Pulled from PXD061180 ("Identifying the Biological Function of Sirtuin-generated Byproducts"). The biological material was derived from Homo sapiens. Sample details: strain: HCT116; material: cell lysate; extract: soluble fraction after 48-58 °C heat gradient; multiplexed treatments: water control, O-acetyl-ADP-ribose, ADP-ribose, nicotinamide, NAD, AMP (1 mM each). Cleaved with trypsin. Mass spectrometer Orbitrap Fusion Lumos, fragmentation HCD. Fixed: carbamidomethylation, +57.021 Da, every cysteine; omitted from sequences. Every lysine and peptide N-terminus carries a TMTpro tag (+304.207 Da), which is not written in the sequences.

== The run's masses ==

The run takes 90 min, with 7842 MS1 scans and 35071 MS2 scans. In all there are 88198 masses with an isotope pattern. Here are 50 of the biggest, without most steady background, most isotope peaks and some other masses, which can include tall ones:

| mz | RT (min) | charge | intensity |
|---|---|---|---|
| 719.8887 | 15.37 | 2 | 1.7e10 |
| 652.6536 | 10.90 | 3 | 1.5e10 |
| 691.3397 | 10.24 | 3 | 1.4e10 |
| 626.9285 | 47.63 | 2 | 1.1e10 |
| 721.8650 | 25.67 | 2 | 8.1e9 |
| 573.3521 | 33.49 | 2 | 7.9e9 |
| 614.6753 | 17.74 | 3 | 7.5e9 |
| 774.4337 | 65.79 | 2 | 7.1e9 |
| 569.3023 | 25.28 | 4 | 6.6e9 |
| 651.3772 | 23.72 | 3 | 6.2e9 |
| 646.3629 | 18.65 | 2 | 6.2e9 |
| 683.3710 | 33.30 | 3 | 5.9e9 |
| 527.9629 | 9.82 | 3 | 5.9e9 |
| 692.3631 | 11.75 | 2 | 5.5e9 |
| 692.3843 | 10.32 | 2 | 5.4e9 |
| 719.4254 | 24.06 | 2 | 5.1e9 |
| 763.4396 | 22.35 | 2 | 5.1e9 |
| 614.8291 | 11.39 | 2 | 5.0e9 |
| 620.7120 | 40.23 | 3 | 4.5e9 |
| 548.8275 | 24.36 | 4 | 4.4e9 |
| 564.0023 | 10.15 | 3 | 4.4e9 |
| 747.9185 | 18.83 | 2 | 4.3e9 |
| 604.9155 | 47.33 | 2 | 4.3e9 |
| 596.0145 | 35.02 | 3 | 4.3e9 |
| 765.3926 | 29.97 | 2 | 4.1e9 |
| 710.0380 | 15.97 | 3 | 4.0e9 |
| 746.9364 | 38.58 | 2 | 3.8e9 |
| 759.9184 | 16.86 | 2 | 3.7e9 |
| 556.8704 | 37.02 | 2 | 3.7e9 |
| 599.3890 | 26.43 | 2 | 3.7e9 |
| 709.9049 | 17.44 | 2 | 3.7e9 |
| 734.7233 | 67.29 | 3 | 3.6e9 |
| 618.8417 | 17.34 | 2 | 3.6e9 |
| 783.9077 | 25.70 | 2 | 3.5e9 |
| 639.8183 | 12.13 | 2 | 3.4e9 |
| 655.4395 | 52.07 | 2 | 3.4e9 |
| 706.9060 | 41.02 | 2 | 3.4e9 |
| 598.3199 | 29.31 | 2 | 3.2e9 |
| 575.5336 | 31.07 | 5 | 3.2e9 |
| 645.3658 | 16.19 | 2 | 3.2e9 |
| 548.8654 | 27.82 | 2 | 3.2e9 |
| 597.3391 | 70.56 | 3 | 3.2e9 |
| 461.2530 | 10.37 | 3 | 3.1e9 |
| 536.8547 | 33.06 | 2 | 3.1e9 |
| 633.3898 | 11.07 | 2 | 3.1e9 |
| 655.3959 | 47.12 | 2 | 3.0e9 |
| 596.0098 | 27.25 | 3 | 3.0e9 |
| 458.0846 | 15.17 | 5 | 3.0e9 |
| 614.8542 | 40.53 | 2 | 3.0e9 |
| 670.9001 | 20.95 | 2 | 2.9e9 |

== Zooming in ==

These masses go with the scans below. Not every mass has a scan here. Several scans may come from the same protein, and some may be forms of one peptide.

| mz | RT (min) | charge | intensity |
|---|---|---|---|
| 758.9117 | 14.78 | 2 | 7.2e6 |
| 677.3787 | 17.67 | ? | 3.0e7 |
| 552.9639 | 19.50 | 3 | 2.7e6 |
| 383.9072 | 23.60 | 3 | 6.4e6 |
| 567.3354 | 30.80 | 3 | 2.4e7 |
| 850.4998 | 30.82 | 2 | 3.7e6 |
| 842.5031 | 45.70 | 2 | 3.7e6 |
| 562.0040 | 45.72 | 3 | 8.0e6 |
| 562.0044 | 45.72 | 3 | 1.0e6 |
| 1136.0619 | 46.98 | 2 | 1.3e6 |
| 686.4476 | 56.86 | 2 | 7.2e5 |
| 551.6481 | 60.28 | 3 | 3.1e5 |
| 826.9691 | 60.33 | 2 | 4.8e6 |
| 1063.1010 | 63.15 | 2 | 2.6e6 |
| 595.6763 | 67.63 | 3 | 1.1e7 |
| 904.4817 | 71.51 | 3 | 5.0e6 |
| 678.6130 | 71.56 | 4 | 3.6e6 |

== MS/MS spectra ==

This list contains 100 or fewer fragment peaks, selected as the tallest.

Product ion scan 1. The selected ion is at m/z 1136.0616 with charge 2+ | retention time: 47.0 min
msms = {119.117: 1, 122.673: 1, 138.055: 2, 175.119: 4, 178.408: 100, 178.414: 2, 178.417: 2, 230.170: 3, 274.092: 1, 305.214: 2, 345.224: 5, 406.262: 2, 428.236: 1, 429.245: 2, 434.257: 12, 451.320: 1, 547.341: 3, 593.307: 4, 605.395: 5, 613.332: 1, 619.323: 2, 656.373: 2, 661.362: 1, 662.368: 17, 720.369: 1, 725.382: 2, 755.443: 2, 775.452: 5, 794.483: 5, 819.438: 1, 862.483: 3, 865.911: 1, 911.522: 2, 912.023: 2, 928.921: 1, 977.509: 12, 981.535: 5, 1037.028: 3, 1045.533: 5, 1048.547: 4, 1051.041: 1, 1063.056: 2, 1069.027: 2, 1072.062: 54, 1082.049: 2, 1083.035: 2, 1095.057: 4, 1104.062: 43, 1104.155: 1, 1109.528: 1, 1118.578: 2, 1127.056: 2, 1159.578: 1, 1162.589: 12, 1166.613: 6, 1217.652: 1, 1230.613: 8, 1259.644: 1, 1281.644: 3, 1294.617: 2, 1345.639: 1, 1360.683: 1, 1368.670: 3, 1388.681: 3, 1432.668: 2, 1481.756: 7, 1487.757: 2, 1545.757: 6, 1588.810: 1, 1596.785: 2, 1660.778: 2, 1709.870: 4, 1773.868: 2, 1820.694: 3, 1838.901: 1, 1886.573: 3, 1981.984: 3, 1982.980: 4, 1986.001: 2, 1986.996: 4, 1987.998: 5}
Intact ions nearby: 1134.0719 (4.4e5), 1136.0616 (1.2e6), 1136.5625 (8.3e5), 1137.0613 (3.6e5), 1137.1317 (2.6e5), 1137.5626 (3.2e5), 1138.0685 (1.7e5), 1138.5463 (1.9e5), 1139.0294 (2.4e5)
Assignments: 175.119: y(1), 305.214: intact tag, 406.262: a(1), 434.257: b(1), 547.341: b(2), 619.323: y(5)-CH4SO, 662.368: b(3), 720.369: y(6)-CH4SO, 775.452: b(4), 819.438: y(7)-CH4SO, 862.483: b(5), 977.509: b(6), 1045.533: y(9)-CH4SO, 1048.547: b(7), 1104.062: precursor-CH4SO++, 1109.528: y(9), 1127.056: precursor-H2O++, 1159.578: y(10)-CH4SO, 1162.589: b(8), 1230.613: y(11)-CH4SO, 1259.644: b(9), 1294.617: y(11), 1345.639: y(12)-CH4SO, 1360.683: a(10), 1388.681: b(10), 1432.668: y(13)-CH4SO, 1487.757: b(11), 1545.757: y(14)-CH4SO, 1588.810: b(12), 1660.778: y(15)-CH4SO, 1773.868: y(16)-CH4SO
Proposed peptides:
- ELDLSDANPEVTM(+15.99)TM(+15.99)LR, very strong, 99%

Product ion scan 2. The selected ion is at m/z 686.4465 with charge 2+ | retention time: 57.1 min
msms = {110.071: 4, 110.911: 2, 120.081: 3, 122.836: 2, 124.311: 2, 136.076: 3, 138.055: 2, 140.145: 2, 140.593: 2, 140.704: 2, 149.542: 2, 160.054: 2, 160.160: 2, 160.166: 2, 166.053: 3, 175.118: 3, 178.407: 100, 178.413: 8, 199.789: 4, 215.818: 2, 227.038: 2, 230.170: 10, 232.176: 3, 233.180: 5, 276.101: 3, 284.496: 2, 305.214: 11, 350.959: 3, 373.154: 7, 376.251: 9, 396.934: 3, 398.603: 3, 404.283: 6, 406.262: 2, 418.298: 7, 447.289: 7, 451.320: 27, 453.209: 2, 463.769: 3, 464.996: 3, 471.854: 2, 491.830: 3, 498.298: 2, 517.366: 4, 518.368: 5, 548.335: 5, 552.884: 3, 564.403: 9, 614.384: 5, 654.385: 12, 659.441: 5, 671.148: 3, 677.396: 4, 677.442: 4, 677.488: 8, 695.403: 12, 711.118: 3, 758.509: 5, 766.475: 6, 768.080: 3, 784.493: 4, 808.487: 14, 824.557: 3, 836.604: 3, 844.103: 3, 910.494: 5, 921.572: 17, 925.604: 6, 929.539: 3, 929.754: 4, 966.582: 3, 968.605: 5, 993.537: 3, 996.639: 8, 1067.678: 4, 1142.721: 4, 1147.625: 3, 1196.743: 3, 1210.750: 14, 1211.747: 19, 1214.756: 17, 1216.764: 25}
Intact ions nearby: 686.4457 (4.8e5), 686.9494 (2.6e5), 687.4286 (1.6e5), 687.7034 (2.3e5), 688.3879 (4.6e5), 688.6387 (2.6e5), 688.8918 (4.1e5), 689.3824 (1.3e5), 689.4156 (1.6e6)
Assignments: 120.081: immonium F, 305.214: intact tag, 376.251: b(1), 447.289: b(2), 451.320: y(1), 548.335: b(3), 564.403: y(2), 677.396: b(4)-H2O, 677.442: precursor-H2O++, 677.488: y(3), 695.403: b(4), 808.487: b(5), 824.557: y(4), 921.572: b(6), 925.604: y(5), 996.639: y(6)
Proposed peptides:
- AATFLIK, very strong, 99%

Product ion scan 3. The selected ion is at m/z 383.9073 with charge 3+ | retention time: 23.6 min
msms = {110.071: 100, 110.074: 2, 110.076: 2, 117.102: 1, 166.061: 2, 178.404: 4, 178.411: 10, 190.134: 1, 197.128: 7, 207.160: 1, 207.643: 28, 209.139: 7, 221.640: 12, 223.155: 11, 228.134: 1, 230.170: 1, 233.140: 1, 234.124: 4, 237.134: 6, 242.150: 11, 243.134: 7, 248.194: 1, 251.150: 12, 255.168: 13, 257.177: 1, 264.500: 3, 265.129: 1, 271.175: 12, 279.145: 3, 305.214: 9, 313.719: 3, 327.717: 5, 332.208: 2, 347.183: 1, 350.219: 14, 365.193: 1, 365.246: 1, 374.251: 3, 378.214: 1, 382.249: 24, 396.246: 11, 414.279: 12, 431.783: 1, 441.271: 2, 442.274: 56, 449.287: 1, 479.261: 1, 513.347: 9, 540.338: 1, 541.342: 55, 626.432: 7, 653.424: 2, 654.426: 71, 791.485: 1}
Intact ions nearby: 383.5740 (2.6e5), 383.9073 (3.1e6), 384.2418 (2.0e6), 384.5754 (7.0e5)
Assignments: 110.071: immonium H, 209.139: int(HV-CO), 221.640: b(1)++, 223.155: int(LH-CO), 228.134: int(VQ), 237.134: int(HV), 242.150: y(2)-H2O, 243.134: y(2)-NH3, 251.150: int(LH), 271.175: b(2)++, 305.214: intact tag, 327.717: b(3)++, 350.219: int(VLH), 365.193: int(HVQ), 396.246: b(4)++, 414.279: a(1), 442.274: b(1), 449.287: int(VLHV), 479.261: y(4)-NH3, 513.347: a(2), 541.342: b(2), 626.432: a(3), 654.426: b(3), 791.485: b(4)
Proposed peptides:
- HVLHVQL, very weak, 30%

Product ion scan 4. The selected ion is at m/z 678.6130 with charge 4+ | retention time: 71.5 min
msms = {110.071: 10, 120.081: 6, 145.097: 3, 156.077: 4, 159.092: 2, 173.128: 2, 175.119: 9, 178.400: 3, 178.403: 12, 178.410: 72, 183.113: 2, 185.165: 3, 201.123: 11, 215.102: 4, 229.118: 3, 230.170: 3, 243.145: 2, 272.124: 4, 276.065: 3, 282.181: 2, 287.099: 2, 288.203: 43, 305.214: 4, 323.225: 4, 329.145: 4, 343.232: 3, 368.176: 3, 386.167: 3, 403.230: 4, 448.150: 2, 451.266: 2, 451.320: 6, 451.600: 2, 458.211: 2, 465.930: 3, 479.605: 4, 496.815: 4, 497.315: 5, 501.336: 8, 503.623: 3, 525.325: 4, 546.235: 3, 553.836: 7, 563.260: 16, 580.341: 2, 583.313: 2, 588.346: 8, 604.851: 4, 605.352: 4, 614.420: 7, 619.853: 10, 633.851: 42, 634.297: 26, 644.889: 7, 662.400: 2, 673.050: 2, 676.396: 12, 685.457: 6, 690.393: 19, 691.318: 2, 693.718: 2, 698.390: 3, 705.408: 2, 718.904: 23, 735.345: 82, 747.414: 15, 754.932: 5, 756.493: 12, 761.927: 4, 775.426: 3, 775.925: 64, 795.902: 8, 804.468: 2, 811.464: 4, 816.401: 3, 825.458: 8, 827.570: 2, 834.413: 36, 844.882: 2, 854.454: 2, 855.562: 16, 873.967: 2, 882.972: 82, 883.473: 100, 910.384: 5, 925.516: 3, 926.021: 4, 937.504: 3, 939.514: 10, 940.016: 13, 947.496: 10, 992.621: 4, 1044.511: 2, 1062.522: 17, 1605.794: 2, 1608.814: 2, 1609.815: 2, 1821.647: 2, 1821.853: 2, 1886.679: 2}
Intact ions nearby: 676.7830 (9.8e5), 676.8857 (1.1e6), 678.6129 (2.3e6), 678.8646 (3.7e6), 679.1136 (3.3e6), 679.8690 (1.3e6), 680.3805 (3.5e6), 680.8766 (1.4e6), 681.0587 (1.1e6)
Assignments: 110.071: immonium H, 173.128: int(VT-CO), 175.119: y(1), 183.113: int(VT-H2O), 201.123: int(VT), 215.102: int(VD), 229.118: int(DL), 272.124: int(GVD), 276.065: int(CD), 288.203: y(2), 305.214: intact tag, 329.145: int(GGVD), 368.176: y(6)++, 403.230: y(3), 448.150: int(TACD), 496.815: b(7)++, 497.315: b(7)++ isotope, 501.336: b(2), 525.325: b(8)++, 546.235: y(4)-NH3, 553.836: b(9)++, 563.260: y(4), 614.420: b(3), 633.851: b(10)++, 634.297: y(5), 685.457: b(4), 690.393: b(11)++, 718.904: b(12)++, 735.345: y(6), 747.414: b(13)++, 756.493: b(5), 775.925: b(14)++, 816.401: y(7)-H2O, 825.458: b(15)++, 827.570: a(6), 834.413: y(7), 855.562: b(6), 873.967: b(16)-H2O++, 882.972: b(16)++, 883.473: b(16)++ isotope, 939.514: b(17)++, 940.016: b(17)++ isotope, 947.496: y(8), 992.621: b(7), 1044.511: y(9)-H2O, 1062.522: y(9)
Proposed peptides:
- PVIAAVHGGCIGGGVDLVTACDIR, very strong, 99%

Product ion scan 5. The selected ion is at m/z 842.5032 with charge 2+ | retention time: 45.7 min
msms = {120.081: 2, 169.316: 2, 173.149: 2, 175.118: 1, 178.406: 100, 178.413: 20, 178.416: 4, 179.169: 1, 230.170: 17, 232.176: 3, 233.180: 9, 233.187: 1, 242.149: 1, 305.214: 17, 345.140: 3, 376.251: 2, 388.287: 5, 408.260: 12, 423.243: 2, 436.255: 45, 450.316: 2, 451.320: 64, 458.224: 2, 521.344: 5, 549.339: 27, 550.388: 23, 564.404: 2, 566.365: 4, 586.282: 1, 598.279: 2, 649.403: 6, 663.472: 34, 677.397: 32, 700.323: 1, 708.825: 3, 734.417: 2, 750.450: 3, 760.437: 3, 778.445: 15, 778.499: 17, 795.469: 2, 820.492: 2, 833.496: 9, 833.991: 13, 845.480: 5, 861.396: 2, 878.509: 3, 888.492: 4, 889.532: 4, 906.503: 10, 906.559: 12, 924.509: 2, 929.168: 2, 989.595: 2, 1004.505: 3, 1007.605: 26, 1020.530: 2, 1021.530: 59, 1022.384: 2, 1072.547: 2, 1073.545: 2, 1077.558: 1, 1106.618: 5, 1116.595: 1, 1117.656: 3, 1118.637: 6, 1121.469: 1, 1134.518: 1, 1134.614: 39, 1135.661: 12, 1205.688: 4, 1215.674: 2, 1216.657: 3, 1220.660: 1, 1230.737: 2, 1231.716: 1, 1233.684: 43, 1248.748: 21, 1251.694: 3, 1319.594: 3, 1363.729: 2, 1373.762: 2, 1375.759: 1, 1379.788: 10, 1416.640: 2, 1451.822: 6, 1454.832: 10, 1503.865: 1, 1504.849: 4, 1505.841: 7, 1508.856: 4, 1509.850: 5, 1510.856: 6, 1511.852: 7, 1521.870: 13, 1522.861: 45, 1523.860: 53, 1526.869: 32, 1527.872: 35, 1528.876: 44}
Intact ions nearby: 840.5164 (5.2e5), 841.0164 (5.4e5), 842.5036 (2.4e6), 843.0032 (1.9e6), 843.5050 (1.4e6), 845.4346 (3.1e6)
Assignments: 242.149: int(LQ), 305.214: intact tag, 345.140: int(TQD), 408.260: a(1), 436.255: b(1), 451.320: y(1), 458.224: int(TQDL), 521.344: a(2), 549.339: b(2), 550.388: y(2), 649.403: a(3), 663.472: y(3), 677.397: b(3), 750.450: a(4), 760.437: b(4)-H2O, 778.445: b(4), 778.499: y(4), 833.496: precursor-H2O++, 833.991: precursor-NH3++, 878.509: a(5), 888.492: b(5)-H2O, 889.532: y(5)-NH3, 906.503: b(5), 906.559: y(5), 989.595: y(6)-H2O, 1004.505: b(6)-NH3, 1007.605: y(6), 1021.530: b(6), 1106.618: a(7), 1116.595: b(7)-H2O, 1117.656: y(7)-H2O, 1118.637: y(7)-NH3, 1134.614: b(7), 1135.661: y(7), 1205.688: a(8), 1215.674: b(8)-H2O, 1216.657: b(8)-NH3, 1230.737: y(8)-H2O, 1231.716: y(8)-NH3, 1233.684: b(8), 1248.748: y(8)
Proposed peptides:
- MLQTQDLVK, very strong, 99%

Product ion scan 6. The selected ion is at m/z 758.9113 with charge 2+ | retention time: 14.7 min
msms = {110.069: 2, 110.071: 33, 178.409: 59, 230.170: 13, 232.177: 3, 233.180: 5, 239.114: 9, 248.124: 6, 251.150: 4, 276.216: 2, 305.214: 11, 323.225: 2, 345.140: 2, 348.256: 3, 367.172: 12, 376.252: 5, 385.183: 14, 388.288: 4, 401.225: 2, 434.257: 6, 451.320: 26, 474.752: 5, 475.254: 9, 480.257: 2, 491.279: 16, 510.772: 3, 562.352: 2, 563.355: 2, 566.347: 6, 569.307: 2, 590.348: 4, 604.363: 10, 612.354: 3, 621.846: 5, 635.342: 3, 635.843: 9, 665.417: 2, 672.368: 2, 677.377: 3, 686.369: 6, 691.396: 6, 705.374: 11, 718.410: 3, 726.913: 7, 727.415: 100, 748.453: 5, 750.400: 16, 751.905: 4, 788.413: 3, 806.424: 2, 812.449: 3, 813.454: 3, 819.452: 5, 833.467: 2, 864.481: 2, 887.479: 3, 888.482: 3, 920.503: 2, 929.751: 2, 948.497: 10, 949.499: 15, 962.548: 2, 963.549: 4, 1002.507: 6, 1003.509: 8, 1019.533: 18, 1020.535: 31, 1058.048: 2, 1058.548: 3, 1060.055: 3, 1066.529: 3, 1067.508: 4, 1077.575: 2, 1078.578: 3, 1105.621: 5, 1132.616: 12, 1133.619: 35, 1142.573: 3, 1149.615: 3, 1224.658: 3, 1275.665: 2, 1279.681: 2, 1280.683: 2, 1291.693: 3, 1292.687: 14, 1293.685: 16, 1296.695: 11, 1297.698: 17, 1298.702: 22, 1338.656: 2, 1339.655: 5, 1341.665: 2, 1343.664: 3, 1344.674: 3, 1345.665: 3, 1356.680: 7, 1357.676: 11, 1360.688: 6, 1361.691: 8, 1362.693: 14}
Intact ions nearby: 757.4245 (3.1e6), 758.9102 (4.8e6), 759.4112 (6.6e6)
Assignments: 305.214: intact tag, 348.256: a(1), 376.252: b(1), 451.320: y(1), 491.279: b(2), 562.352: a(3), 566.347: y(2), 590.348: b(3), 665.417: y(3), 677.377: a(4), 705.374: b(4), 726.913: precursor-CH4SO++, 748.453: y(4)-CH4SO, 750.400: precursor-NH3++, 788.413: b(5)-CH4SO, 812.449: y(4), 887.479: b(6)-CH4SO, 962.548: y(6)-CH4SO, 1002.507: b(7)-CH4SO, 1077.575: y(7)-CH4SO
Proposed peptides:
- ADVDM(+15.99)VDK, strong, 90%

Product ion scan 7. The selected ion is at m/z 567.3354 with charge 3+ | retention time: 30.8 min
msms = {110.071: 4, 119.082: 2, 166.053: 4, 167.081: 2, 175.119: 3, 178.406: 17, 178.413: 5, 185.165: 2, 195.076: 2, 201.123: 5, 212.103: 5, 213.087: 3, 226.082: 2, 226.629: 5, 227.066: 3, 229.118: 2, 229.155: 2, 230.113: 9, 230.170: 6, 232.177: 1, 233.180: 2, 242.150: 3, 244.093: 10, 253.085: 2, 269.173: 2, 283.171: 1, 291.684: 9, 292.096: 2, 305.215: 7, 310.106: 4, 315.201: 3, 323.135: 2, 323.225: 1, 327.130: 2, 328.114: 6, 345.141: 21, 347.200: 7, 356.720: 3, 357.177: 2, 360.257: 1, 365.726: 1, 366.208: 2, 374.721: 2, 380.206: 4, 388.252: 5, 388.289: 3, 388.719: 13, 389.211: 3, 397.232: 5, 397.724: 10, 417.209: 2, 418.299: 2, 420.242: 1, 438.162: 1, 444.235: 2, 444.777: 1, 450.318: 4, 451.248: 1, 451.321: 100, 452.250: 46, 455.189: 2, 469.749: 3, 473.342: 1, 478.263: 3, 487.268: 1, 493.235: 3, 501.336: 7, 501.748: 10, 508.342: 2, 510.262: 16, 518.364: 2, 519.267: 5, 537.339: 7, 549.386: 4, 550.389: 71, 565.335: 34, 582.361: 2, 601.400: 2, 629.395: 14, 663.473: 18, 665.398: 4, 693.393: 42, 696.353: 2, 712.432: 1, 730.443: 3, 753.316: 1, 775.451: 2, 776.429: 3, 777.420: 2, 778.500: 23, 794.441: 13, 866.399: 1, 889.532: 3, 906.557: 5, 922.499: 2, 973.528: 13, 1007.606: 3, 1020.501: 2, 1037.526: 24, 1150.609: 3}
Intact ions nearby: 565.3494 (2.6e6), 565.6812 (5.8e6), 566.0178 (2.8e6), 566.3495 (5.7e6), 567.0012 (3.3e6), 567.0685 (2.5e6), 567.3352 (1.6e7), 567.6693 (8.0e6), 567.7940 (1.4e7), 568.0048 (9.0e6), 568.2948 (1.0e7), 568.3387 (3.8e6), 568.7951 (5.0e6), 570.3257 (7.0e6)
Relative to scan 5, this peptide measures about 15.99 Da heavier. The peaks in common include scan 5's y(1), y(2), y(3), y(4), y(5) and y(6). Shifted by that mass: scan 5's b(1) to 452.250, b(2) to 565.335, b(3) to 693.393, b(4) to 794.441, b(5) to 922.499.
Assignments: 201.123: int(DL-CO), 212.103: int(QT-H2O), 229.118: int(DL), 230.113: int(QT), 242.150: int(LQ), 244.093: int(QD), 305.215: intact tag, 327.130: int(TQD-H2O), 345.141: int(TQD), 357.177: int(QDL), 444.777: y(5)-H2O++, 451.321: y(1), 452.250: b(1), 501.336: b(2)-CH4SO, 537.339: a(2), 550.389: y(2), 565.335: b(2), 629.395: b(3)-CH4SO, 663.473: y(3), 665.398: a(3), 693.393: b(3), 730.443: b(4)-CH4SO, 776.429: b(4)-H2O, 777.420: b(4)-NH3, 778.500: y(4), 794.441: b(4), 889.532: y(5)-NH3, 906.557: y(5), 922.499: b(5), 973.528: b(6)-CH4SO, 1007.606: y(6), 1020.501: b(6)-NH3, 1037.526: b(6), 1150.609: b(7)
Proposed peptides:
- M(+15.99)LQTQDLVK, very strong, 99%

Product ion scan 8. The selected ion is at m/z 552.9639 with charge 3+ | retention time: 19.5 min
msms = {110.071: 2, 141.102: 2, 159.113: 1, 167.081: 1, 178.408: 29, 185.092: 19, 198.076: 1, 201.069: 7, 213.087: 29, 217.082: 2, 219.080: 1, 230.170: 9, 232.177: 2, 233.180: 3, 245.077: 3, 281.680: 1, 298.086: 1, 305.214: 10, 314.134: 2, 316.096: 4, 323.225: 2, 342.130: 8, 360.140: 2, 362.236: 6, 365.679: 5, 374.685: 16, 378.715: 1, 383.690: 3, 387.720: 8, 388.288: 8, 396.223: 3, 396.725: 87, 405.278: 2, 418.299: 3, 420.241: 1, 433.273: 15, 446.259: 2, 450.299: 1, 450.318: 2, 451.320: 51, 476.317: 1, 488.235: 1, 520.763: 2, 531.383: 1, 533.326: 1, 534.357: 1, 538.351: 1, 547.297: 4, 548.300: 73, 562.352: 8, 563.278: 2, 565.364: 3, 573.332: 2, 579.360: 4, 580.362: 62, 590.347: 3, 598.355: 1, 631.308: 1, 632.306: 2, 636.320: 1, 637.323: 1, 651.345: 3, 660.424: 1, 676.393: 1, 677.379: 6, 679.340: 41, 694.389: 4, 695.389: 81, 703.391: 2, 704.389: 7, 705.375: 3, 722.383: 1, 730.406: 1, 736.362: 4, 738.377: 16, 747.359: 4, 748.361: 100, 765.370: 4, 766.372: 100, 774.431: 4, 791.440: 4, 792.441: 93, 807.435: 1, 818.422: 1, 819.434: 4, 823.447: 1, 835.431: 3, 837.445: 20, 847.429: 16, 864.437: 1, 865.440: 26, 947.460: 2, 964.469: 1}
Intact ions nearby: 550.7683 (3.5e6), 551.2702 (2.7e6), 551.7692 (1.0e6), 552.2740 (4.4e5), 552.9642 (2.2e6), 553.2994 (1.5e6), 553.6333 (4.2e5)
Assignments: 185.092: int(PD-CO), 201.069: int(MS-H2O), 213.087: int(PD), 217.082: int(DE-CO), 219.080: int(MS), 245.077: int(DE), 281.680: y(2)-H2O++, 305.214: intact tag, 342.130: int(PDE), 362.236: b(1), 387.720: y(4)-H2O++, 396.725: y(4)++, 405.278: a(2), 433.273: b(2), 446.259: y(5)++, 451.320: y(1), 548.300: b(3), 562.352: y(2)-H2O, 580.362: y(2), 651.345: a(4), 677.379: y(3)-H2O, 679.340: b(4), 695.389: y(3), 738.377: a(5), 748.361: b(5)-H2O, 766.372: b(5), 774.431: y(4)-H2O, 792.441: y(4), 837.445: a(6), 847.429: b(6)-H2O, 865.440: b(6)
Proposed peptides:
- GADMSVPDEK, very strong, 99%

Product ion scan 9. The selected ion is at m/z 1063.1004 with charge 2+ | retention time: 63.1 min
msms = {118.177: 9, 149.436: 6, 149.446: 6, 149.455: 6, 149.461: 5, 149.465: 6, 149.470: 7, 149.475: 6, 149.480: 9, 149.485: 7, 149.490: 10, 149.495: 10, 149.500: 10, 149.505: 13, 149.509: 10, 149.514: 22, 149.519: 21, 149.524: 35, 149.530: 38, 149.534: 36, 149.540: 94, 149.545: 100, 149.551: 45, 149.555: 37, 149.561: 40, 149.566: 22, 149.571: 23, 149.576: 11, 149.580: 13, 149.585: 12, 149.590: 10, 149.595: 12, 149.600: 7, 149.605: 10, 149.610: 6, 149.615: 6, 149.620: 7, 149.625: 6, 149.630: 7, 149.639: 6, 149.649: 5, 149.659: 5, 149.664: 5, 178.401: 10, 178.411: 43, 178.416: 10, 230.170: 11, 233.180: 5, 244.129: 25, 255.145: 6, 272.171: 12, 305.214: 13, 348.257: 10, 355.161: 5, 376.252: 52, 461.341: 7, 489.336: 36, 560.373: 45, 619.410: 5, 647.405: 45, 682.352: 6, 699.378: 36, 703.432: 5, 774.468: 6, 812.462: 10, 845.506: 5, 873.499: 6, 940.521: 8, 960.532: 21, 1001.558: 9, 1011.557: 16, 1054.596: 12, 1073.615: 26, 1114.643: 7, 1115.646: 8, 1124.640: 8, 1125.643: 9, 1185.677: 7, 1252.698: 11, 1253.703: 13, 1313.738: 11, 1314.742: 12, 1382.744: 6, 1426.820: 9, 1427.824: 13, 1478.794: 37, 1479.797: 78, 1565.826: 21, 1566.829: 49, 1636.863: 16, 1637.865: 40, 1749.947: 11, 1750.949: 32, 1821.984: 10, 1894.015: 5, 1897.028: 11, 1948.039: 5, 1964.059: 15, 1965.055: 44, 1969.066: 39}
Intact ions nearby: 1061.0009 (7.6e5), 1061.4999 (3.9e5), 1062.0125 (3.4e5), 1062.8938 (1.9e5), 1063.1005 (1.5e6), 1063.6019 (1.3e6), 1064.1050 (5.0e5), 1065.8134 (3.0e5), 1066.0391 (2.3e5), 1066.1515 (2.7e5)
Assignments: 244.129: int(SGV), 255.145: y(2)-NH3, 272.171: y(2), 305.214: intact tag, 348.257: a(1), 355.161: int(PEQ), 376.252: b(1), 461.341: a(2), 489.336: b(2), 560.373: b(3), 619.410: a(4), 647.405: b(4), 682.352: y(7)-NH3, 699.378: y(7), 812.462: y(8), 845.506: a(6), 873.499: b(6), 940.521: y(9), 1001.558: b(7), 1011.557: y(10), 1054.596: precursor-NH3++, 1114.643: b(8), 1115.646: b(8) isotope, 1124.640: y(11), 1125.643: y(11) isotope, 1185.677: b(9), 1252.698: y(12), 1253.703: y(12) isotope, 1313.738: b(10), 1314.742: b(10) isotope, 1426.820: b(11), 1427.824: b(11) isotope, 1478.794: y(14), 1565.826: y(15), 1636.863: y(16), 1749.947: y(17)
Proposed peptides:
- ALASPEQLAQLPSSGVPR, very strong, 99%

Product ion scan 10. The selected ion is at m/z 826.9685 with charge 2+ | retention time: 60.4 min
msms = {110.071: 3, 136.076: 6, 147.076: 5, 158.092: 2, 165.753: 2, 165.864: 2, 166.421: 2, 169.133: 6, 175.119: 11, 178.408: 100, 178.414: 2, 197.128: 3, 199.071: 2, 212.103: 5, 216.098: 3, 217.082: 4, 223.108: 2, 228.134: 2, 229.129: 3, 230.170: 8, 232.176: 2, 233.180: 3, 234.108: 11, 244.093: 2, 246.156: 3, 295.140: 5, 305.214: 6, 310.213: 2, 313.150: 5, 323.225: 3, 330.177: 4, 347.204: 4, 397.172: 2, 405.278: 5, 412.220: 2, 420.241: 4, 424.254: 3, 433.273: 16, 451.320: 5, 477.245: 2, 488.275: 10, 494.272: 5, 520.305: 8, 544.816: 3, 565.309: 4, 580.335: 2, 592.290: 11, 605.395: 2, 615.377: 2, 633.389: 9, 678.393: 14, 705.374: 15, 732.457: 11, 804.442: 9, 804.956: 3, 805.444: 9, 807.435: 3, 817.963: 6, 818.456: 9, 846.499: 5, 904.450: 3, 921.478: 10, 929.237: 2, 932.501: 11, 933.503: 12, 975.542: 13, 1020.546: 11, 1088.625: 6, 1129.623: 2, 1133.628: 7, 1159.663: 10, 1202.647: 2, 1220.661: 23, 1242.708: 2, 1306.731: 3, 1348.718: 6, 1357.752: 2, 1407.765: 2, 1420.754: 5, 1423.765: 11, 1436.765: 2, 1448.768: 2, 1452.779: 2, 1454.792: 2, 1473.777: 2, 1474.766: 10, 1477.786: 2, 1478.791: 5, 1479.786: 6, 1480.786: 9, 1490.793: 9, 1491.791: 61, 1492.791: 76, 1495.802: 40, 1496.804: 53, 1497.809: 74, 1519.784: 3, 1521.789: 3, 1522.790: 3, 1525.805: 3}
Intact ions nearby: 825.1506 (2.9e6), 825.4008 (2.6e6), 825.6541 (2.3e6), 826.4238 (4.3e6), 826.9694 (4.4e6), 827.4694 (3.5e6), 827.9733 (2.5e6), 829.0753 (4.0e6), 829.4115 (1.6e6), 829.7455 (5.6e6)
Assignments: 158.092: y(1)-NH3, 175.119: y(1), 229.129: y(2)-NH3, 246.156: y(2), 305.214: intact tag, 330.177: y(3)-NH3, 347.204: y(3), 405.278: a(1), 433.273: b(1), 477.245: y(4)-NH3, 494.272: y(4), 520.305: b(2), 565.309: y(5), 605.395: a(3), 615.377: b(3)-H2O, 633.389: b(3), 678.393: y(6), 732.457: b(4), 807.435: y(7), 817.963: precursor-H2O++, 818.456: precursor-NH3++, 846.499: b(5), 904.450: y(8)-NH3, 921.478: y(8), 975.542: b(6), 1020.546: y(9), 1088.625: b(7), 1133.628: y(10), 1159.663: b(8), 1202.647: y(11)-H2O, 1220.661: y(11), 1306.731: b(9)
Proposed peptides:
- QSLVNELAFTAR, very strong, 99%

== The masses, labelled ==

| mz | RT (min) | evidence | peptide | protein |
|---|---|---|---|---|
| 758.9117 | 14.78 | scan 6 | ADVDM(+15.99)VDK | ANKFY1 |
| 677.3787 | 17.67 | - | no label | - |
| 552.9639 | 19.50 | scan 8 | GADMSVPDEK | ANKFY1 |
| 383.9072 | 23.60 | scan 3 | HVLHVQL (only a guess) | ECH1, if the peptide is right |
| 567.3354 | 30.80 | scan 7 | M(+15.99)LQTQDLVK | ECH1 |
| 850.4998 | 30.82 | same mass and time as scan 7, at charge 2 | M(+15.99)LQTQDLVK | ECH1 |
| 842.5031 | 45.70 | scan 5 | MLQTQDLVK | ECH1 |
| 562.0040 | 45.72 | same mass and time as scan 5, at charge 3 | MLQTQDLVK | ECH1 |
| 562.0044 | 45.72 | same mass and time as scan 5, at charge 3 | MLQTQDLVK | ECH1 |
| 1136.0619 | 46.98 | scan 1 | ELDLSDANPEVTM(+15.99)TM(+15.99)LR | ANKFY1 |
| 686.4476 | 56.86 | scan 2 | AATFLIK | ANKFY1 |
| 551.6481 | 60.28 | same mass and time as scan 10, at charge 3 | QSLVNELAFTAR | ECH1 |
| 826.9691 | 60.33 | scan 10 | QSLVNELAFTAR | ECH1 |
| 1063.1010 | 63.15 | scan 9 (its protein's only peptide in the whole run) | ALASPEQLAQLPSSGVPR | TSC22D4 (rests on one peptide) |
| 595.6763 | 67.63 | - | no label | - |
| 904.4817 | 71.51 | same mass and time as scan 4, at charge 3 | PVIAAVHGGCIGGGVDLVTACDIR | ECH1 |
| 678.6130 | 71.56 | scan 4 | PVIAAVHGGCIGGGVDLVTACDIR | ECH1 |

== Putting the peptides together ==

- Scans 1, 2, 6 and 8: 4 peptides of Rabankyrin-5 (ANKFY1, Q9P2R3). These scans cover residues 103-119, 280-287, 304-310 and 678-687 of its 1169 residues.
- Scans 4, 5, 7 and 10: 3 peptides of Delta(3,5)-Delta(2,4)-dienoyl-CoA isomerase, mitochondrial (ECH1, Q13011). These scans cover residues 162-185, 219-230 and 301-309 of its 328 residues. Scan 3 may belong here too.